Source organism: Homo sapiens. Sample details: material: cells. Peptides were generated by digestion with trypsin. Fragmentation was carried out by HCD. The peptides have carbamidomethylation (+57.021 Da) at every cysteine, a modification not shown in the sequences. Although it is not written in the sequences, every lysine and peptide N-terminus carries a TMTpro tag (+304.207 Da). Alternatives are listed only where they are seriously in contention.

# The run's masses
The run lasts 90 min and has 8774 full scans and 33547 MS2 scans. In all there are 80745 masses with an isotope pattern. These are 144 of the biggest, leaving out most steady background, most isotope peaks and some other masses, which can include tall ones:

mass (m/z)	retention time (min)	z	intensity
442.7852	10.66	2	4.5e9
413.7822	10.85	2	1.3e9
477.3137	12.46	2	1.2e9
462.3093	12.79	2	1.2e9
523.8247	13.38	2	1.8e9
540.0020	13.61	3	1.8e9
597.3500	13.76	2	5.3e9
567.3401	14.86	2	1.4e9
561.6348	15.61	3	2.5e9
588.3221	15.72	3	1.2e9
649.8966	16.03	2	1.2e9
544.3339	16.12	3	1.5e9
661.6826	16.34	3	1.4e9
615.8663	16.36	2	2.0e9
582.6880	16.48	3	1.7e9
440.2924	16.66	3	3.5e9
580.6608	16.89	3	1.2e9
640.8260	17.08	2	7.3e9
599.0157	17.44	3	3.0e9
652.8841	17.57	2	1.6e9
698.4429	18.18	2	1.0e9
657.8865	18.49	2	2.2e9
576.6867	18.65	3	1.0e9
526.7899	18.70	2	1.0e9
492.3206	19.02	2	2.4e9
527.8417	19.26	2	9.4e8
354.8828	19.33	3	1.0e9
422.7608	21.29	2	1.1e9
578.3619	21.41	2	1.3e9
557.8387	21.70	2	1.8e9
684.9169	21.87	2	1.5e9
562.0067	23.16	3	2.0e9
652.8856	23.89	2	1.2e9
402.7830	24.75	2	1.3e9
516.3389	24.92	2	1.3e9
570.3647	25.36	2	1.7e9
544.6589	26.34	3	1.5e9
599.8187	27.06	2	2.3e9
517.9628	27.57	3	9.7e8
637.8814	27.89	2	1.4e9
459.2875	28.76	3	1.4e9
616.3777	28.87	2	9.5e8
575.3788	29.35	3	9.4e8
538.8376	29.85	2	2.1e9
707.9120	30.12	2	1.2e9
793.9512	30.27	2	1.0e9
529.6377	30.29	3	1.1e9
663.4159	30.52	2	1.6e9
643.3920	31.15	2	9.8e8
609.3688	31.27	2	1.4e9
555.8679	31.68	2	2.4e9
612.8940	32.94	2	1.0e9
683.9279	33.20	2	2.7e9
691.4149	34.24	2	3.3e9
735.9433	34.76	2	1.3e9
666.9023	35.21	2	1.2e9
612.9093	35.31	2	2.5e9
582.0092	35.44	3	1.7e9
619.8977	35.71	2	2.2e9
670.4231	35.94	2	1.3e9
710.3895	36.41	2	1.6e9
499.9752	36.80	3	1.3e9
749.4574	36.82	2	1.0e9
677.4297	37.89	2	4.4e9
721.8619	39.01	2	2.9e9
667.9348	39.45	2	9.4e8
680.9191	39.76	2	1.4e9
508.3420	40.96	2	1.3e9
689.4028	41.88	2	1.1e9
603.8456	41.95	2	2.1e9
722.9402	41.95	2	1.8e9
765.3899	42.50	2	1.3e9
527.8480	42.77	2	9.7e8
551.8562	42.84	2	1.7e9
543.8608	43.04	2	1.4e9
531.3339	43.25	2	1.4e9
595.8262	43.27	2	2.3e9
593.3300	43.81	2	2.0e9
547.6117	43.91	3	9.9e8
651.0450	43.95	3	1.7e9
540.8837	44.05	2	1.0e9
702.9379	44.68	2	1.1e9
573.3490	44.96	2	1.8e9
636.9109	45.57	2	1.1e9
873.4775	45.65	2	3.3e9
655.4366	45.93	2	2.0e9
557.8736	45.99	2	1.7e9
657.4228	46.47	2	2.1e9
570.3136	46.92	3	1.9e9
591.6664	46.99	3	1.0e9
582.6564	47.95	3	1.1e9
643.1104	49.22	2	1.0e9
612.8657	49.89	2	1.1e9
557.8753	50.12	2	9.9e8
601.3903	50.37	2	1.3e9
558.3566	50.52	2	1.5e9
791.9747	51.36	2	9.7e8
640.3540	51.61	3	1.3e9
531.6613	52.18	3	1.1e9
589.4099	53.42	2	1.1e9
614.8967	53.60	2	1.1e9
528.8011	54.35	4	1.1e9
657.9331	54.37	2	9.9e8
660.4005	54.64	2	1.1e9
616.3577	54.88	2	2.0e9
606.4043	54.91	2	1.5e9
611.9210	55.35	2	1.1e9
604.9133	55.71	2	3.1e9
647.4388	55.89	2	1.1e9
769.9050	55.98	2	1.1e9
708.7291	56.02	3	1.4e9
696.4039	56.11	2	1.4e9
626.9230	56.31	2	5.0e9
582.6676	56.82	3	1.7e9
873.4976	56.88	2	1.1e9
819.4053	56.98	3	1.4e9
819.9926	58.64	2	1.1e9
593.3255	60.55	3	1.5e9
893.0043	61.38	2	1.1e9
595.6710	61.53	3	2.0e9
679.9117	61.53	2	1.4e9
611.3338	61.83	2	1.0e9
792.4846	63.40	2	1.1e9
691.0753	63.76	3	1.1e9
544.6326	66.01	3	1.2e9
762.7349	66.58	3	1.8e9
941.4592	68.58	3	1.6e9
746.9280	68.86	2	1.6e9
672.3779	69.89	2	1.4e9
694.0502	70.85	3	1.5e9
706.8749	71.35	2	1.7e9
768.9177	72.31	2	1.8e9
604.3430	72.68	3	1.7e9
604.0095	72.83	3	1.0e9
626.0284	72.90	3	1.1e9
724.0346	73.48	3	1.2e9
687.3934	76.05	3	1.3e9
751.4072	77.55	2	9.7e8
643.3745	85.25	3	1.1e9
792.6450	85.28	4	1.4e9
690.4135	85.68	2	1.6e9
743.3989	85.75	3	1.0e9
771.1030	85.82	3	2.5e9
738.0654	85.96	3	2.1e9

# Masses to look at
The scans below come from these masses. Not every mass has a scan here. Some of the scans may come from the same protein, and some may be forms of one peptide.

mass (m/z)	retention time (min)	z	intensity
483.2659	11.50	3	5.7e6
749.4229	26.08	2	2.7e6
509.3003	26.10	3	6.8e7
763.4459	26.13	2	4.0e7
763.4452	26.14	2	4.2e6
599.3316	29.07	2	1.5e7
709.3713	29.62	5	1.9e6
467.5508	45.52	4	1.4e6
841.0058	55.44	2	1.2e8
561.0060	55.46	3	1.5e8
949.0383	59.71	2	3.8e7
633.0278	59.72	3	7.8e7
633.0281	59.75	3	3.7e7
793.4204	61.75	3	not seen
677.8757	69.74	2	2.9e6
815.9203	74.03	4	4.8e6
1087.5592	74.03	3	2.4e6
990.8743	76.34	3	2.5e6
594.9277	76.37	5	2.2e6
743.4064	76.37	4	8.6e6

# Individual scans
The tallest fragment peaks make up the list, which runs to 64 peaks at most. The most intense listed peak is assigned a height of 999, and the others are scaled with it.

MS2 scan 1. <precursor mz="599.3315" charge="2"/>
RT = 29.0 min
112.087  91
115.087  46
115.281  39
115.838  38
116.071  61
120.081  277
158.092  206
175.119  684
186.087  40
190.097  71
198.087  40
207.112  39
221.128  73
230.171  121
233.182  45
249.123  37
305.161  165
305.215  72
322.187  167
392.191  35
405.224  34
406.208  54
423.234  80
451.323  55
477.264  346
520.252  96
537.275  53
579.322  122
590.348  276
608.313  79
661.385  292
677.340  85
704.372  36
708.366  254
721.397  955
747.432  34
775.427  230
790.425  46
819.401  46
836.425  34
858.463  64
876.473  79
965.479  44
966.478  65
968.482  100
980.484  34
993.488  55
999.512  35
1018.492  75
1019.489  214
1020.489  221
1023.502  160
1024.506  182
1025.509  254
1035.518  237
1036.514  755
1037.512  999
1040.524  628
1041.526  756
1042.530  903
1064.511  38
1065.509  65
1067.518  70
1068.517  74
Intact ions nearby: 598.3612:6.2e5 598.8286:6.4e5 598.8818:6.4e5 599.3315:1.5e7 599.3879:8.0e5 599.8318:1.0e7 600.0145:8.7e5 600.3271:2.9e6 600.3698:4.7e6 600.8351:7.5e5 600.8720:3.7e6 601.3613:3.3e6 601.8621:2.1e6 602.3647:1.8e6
Assignment: GDLANTFR, confident, 99%
Ion assignments:
y1	175.119
y2	322.187
y3	423.234
y4	537.275
y5	608.313
y6	721.397
y7	836.425
b2	477.264
b3	590.348
b4	661.385
b5	775.427
b6	876.473
y1-NH3	158.092
y2-NH3	305.161
y3-H2O	405.224
y3-NH3	406.208
y4-NH3	520.252
y6-NH3	704.372
y7-NH3	819.401
b6-H2O	858.463
a5	747.432
imm(R-NH3)	112.087
imm(F)	120.081
tag ion	305.215

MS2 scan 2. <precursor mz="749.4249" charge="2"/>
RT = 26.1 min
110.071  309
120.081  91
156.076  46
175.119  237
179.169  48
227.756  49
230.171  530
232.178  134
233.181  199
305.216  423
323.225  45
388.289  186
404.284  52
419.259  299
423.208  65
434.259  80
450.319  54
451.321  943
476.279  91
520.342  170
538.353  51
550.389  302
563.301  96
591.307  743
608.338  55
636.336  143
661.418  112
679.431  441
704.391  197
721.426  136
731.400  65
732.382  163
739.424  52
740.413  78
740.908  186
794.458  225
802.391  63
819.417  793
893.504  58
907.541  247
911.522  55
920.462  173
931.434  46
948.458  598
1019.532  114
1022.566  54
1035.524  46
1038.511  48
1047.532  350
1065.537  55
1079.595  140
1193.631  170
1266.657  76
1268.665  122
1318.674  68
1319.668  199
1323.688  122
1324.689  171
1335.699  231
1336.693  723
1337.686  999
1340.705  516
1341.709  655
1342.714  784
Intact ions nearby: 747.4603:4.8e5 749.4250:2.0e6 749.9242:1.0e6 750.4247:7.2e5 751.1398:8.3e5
Assignment: NGDLDEVK, confident, 99%
Ion assignments:
y1	451.321
y2	550.389
y3	679.431
y4	794.458
y5	907.541
y6	1022.566
y7	1079.595
b1	419.259
b2	476.279
b3	591.307
b4	704.391
b5	819.417
b6	948.458
b7	1047.532
y3-H2O	661.418
b5-NH3	802.391
b6-NH3	931.434
a6	920.462
a7	1019.532
precursor-H2O++	740.413
precursor-NH3++	740.908
tag ion	305.216

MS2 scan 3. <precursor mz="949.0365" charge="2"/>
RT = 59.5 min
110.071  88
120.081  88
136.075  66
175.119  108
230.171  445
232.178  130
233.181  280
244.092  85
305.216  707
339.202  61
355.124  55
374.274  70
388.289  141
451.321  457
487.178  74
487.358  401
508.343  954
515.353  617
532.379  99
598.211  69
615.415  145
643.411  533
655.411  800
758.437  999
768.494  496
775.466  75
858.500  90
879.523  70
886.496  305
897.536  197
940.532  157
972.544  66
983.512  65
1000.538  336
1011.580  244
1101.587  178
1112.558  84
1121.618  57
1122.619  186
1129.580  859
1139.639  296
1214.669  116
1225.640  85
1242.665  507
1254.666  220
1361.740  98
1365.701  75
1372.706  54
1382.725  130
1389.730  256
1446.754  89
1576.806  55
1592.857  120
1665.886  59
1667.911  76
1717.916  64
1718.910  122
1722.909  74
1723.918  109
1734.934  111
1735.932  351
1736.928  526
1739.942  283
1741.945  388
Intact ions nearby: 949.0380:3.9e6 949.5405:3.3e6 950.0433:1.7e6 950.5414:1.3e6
Assignment: PLQDQNELFGK, confident, 99%
Ion assignments:
y1	451.321
y2	508.343
y3	655.411
y4	768.494
y5	897.536
y6	1011.580
y7	1139.639
y8	1254.666
y9	1382.725
b2	515.353
b3	643.411
b4	758.437
b5	886.496
b6	1000.538
b7	1129.580
b8	1242.665
b9	1389.730
b10	1446.754
y5-H2O	879.523
y7-H2O	1121.618
y7-NH3	1122.619
y9-NH3	1365.701
b6-NH3	983.512
b7-NH3	1112.558
b8-NH3	1225.640
b9-NH3	1372.706
a1	374.274
a2	487.358
a3	615.415
a5	858.500
a6	972.544
a7	1101.587
a8	1214.669
a9	1361.740
precursor-NH3++	940.532
QD internal	244.092
DQNE internal	487.178
imm(F)	120.081
tag ion	305.216

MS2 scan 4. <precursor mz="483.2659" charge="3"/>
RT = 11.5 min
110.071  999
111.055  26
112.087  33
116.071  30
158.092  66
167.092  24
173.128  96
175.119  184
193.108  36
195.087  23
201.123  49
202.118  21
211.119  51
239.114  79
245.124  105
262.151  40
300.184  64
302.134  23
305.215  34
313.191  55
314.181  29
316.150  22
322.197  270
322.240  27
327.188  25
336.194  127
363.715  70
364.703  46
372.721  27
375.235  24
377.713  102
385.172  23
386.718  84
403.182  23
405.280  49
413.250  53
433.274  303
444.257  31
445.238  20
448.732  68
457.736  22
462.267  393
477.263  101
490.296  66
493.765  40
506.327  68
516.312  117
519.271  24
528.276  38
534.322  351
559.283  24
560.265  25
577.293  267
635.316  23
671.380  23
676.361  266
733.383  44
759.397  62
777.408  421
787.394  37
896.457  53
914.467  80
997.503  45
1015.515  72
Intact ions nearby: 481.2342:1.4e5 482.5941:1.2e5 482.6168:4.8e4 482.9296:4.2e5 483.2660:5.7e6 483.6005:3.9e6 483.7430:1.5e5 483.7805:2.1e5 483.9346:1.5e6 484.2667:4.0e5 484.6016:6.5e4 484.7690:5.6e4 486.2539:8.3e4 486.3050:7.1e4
Assignment: QTHTVDSLSR, confident, 99%
Ion assignments:
y1	175.119
y2	262.151
y3	375.235
y4	462.267
y5	577.293
y6	676.361
y7	777.408
y8	914.467
y8++	457.736
y9	1015.515
b1	433.274
b2	534.322
b3	671.380
b3++	336.194
b4++	386.718
b6++	493.765
y1-NH3	158.092
y2-NH3	245.124
y4-H2O	444.257
y4-NH3	445.238
y5-H2O	559.283
y5-NH3	560.265
y7-H2O	759.397
y8-H2O	896.457
y8-H2O++	448.732
y9-H2O	997.503
b2-H2O	516.312
b3-H2O++	327.188
b4-H2O++	377.713
b7-H2O++	528.276
a1	405.280
a2	506.327
precursor-H2O+++	477.263
TV-CO internal	173.128
TV internal	201.123
TH-CO internal	211.119
TH internal	239.114
VDS internal	302.134
TVD internal	316.150
TVDS internal	403.182
imm(H)	110.071
imm(R-NH3)	112.087
tag ion	305.215

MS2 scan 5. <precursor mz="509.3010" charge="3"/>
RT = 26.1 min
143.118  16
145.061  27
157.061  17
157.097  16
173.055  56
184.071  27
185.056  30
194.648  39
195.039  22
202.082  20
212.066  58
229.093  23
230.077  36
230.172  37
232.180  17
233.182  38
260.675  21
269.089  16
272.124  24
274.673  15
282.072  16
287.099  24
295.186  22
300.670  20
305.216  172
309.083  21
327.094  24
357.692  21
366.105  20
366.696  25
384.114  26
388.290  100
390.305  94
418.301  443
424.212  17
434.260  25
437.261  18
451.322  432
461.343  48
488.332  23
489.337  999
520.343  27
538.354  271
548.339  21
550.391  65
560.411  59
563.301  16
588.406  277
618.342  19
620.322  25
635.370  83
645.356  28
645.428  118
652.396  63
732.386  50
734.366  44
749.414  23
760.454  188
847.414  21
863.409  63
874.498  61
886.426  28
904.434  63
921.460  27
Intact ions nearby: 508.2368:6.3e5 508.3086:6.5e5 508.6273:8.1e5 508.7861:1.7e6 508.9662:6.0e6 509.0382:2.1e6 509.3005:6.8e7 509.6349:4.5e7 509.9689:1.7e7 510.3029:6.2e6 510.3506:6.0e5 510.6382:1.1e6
Assignment: LAVGDNNSK, confident, 99%
Ion assignments:
y1	451.322
y2	538.354
y3	652.396
b1	418.301
b2	489.337
b3	588.406
b4	645.428
b5	760.454
b6	874.498
y2-H2O	520.343
y2-H2O++	260.675
y3-NH3	635.370
y4-NH3	749.414
y6-NH3	921.460
a1	390.305
a2	461.343
a3	560.411
GD-CO internal	145.061
VG internal	157.097
GD internal	173.055
NS-H2O internal	184.071
NS internal	202.082
NN internal	229.093
DN internal	230.077
VGD internal	272.124
GDN internal	287.099
tag ion	305.216

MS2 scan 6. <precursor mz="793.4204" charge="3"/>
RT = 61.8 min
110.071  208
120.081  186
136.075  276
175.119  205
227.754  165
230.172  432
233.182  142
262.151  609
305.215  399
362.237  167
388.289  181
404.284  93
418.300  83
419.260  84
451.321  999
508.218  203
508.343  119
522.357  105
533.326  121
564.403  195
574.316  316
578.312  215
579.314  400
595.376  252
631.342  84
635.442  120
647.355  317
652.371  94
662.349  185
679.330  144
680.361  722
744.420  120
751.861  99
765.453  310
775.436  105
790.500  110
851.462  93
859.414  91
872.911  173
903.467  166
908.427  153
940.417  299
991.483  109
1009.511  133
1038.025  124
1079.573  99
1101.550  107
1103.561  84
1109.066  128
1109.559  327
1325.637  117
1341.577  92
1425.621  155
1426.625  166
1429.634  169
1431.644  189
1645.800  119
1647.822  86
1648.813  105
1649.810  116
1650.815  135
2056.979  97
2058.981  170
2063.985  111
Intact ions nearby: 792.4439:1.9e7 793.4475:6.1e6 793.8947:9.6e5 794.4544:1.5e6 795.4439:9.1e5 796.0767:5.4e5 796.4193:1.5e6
Assignment: GPDGLTAFEATDNQAIK with a sodium ion in place of a proton (+21.982 Da); the site is not settled, tentative, 40%
Ion assignments:
y1	451.321
y2	564.403
y3	635.442
b1	362.237
b3	574.316
b4	631.342
b5	744.420
imm(F)	120.081
tag ion	305.215

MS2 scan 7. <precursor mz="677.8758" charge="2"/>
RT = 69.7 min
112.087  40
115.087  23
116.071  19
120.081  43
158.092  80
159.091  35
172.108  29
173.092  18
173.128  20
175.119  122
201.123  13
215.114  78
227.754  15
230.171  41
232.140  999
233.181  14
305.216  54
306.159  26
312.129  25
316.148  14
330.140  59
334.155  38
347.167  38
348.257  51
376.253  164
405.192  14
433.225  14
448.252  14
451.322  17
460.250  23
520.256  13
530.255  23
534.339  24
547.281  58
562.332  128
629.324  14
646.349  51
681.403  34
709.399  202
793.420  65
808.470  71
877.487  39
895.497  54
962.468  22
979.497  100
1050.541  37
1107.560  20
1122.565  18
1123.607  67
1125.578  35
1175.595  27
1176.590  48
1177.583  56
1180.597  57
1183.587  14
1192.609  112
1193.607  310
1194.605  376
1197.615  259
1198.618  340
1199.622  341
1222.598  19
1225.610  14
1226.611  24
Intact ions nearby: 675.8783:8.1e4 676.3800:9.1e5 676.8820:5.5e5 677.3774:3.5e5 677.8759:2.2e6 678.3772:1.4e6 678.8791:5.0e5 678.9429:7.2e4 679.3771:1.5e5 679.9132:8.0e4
Assignment: AWFVSLDGR, confident, 99%
Ion assignments:
y1	175.119
y2	232.140
y3	347.167
y4	460.250
y5	547.281
y6	646.349
y7	793.420
y8	979.497
b1	376.253
b2	562.332
b3	709.399
b4	808.470
b5	895.497
b7	1123.607
y1-NH3	158.092
y2-NH3	215.114
y3-NH3	330.140
y5-NH3	530.255
y6-NH3	629.324
y8-NH3	962.468
b5-H2O	877.487
a1	348.257
a2	534.339
a3	681.403
SL-CO internal	173.128
SL internal	201.123
WF-CO internal	306.159
SLD internal	316.148
WF internal	334.155
WFV internal	433.225
WFVS internal	520.256
imm(R-NH3)	112.087
imm(F)	120.081
imm(W)	159.091
tag ion	305.216

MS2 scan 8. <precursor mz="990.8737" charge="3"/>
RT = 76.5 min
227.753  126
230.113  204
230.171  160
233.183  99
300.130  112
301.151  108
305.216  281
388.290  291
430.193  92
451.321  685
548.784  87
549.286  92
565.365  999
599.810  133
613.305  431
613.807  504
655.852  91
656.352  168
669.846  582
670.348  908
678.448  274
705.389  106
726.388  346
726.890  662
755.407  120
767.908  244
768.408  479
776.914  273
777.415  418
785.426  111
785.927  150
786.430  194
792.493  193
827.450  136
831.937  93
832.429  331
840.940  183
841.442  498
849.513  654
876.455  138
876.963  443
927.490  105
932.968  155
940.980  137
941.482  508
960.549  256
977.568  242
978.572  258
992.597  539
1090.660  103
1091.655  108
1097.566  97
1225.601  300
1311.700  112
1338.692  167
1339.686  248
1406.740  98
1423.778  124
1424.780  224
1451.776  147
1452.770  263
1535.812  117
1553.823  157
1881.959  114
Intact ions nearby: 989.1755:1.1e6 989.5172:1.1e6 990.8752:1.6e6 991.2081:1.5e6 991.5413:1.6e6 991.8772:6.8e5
Assignment: ERDVYEELLTQAEIQGNINK, confident, 99%
Ion assignments:
y1	451.321
y2	565.365
y3	678.448
y4	792.493
y5	849.513
y6	977.568
y7	1090.660
b3	705.389
b6++	548.784
b7	1225.601
b7++	613.305
b8	1338.692
b8++	669.846
b9	1451.776
b9++	726.388
b10++	776.914
b11++	840.940
b12++	876.455
b13++	940.980
y6-NH3	960.549
b10-NH3	1535.812
b10-H2O++	767.908
b10-NH3++	768.408
b11-H2O++	831.937
b11-NH3++	832.429
a9	1423.778
TQ internal	230.113
QGN internal	300.130
TQA internal	301.151
TQAE internal	430.193
tag ion	305.216
b6++ M+1	549.286
b7++ M+1	613.807
b8++ M+1	670.348
b10++ M+1	777.415
y6 M+1	978.572
y7 M+1	1091.655
b8 M+1	1339.686

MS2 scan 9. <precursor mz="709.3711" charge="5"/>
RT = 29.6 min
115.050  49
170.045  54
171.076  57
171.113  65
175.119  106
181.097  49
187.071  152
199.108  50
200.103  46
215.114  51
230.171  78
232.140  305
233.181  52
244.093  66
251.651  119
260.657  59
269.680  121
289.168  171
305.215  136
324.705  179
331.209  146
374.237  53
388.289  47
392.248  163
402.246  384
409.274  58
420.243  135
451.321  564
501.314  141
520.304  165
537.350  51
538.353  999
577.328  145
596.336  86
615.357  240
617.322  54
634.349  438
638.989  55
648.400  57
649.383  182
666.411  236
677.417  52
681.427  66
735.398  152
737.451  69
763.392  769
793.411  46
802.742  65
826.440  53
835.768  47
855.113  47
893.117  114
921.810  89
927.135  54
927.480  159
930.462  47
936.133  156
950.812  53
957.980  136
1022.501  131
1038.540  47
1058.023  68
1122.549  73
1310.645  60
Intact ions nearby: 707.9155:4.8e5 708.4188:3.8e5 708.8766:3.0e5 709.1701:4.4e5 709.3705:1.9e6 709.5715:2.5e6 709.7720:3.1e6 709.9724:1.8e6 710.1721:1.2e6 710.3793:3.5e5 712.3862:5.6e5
Assignment: no confident match

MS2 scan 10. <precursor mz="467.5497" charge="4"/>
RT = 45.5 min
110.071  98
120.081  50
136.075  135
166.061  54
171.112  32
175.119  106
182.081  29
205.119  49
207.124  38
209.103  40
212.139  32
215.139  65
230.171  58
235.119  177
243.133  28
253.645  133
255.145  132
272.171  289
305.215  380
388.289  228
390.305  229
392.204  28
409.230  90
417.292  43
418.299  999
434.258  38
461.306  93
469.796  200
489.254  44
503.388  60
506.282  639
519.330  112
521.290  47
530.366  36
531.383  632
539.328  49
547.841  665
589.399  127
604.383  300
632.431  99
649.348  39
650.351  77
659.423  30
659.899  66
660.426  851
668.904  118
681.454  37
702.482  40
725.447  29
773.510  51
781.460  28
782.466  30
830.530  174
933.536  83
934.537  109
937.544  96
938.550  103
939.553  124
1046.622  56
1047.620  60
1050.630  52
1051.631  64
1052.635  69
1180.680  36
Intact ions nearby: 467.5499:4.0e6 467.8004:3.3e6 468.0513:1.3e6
Assignment: LLELGVKPHPR, confident, 99%
Ion assignments:
y1	175.119
y2	272.171
y3	409.230
y3++	205.119
y4	506.282
y4++	253.645
y5++	469.796
y6++	519.330
y7++	547.841
y8++	604.383
y9++	668.904
y10++	725.447
b1	418.299
b2	531.383
b3	660.426
b4	773.510
b5	830.530
b7++	681.454
y2-NH3	255.145
y3-NH3	392.204
y4-NH3	489.254
y7-NH3++	539.328
y9-H2O++	659.899
a1	390.305
a2	503.388
a3	632.431
LG internal	171.112
PH-CO internal	207.124
LE-CO internal	215.139
PH internal	235.119
LE internal	243.133
KP internal	530.366
GVK internal	589.399
LGVK internal	702.482
imm(H)	110.071
tag ion	305.215

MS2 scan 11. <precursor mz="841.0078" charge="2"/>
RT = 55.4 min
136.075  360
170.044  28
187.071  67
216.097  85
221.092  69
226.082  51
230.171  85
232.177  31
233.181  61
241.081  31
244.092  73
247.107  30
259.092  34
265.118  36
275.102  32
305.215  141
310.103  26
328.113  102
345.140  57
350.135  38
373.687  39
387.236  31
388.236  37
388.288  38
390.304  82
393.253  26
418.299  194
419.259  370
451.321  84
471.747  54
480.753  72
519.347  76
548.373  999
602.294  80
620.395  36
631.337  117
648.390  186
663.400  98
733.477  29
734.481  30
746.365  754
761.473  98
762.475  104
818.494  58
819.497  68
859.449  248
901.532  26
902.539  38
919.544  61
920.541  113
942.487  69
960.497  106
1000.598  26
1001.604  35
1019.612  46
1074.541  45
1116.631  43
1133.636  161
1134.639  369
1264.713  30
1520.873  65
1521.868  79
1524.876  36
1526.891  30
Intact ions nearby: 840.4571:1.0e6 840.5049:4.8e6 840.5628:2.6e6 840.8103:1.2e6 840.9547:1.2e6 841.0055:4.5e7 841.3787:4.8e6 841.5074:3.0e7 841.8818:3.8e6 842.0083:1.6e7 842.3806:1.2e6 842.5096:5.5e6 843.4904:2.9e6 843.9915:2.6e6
Assignment: LTELGTVDPK, confident, 99%
Ion assignments:
y1	451.321
y2	548.373
y3	663.400
y4	762.475
y6	920.541
b1	418.299
b2	519.347
b3	648.390
b4	761.473
b5	818.494
b6	919.544
b8	1133.636
b6-H2O	901.532
b7-H2O	1000.598
a1	390.304
a3	620.395
a4	733.477
tag ion	305.215

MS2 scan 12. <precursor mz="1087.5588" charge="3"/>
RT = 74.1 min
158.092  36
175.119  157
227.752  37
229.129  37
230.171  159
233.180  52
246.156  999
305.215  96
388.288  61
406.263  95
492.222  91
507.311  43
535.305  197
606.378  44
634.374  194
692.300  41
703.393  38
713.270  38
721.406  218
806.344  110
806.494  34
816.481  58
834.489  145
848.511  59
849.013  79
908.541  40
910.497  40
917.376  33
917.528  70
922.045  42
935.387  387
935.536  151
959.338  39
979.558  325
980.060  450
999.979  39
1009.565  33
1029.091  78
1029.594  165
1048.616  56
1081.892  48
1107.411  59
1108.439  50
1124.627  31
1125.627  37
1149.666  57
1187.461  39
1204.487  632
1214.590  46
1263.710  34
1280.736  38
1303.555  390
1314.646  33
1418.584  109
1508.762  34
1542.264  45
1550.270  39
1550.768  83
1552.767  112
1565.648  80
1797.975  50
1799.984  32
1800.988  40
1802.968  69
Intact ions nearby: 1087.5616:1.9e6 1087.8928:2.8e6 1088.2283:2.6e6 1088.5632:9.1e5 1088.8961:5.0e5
Assignment: TEVSLTLTNKFDVPGDENAEMDAR, confident, 99%
Ion assignments:
y1	175.119
y2	246.156
y4	492.222
y6	692.300
y7	806.344
y8	935.387
y11	1204.487
y12	1303.555
y13	1418.584
y14	1565.648
b1	406.263
b2	535.305
b3	634.374
b4	721.406
b5	834.489
b6	935.536
b7	1048.616
b8	1149.666
b9	1263.710
b10++	848.511
b11++	922.045
b12++	979.558
b13++	1029.091
y1-NH3	158.092
y2-NH3	229.129
y8-H2O	917.376
y11-NH3	1187.461
b4-H2O	703.393
b5-H2O	816.481
b6-H2O	917.528
a2	507.311
a3	606.378
a5	806.494
tag ion	305.215
b10++ M+1	849.013
b12++ M+1	980.060
b13++ M+1	1029.594

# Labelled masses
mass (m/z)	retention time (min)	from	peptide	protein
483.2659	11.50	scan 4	QTHTVDSLSR	UHRF1
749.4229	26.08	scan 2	NGDLDEVK	MTPN
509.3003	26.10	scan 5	LAVGDNNSK	IQGAP1
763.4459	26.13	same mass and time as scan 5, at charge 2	LAVGDNNSK	IQGAP1
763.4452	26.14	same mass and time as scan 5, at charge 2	LAVGDNNSK	IQGAP1
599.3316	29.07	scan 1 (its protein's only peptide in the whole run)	GDLANTFR	ATRAID (rests on one peptide)
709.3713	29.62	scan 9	not assigned	-
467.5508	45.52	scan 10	LLELGVKPHPR	FAM171A2
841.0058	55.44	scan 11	LTELGTVDPK	IQGAP1
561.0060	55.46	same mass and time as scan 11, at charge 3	LTELGTVDPK	IQGAP1
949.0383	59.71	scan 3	PLQDQNELFGK	SF3A3
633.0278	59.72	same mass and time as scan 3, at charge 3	PLQDQNELFGK	SF3A3
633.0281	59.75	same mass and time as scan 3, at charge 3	PLQDQNELFGK	SF3A3
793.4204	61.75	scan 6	GPDGLTAFEATDNQAIK with a sodium ion in place of a proton (+21.982 Da) (unlocalised) (only a guess)	MTPN, if the peptide is right
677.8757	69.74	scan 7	AWFVSLDGR	FAM171A2 (or a close relative)
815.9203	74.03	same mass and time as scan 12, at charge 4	TEVSLTLTNKFDVPGDENAEMDAR	IQGAP1
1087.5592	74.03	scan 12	TEVSLTLTNKFDVPGDENAEMDAR	IQGAP1
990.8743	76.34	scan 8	ERDVYEELLTQAEIQGNINK	IQGAP1
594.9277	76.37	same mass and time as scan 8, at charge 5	ERDVYEELLTQAEIQGNINK	IQGAP1
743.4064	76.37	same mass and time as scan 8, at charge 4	ERDVYEELLTQAEIQGNINK	IQGAP1

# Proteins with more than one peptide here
- Scans 5, 8, 11 and 12: 4 peptides of Ras GTPase-activating-like protein IQGAP1 (IQGAP1, P46940). These scans cover residues 283-302, 676-684, 1359-1382 and 1466-1475 of its 1657 residues.
- Scans 7 and 10: 2 peptides of Protein FAM171A2 (FAM171A2, A8MVW0). These scans cover residues 642-661 of its 826 residues. 1 of the peptides could also come from a close relative.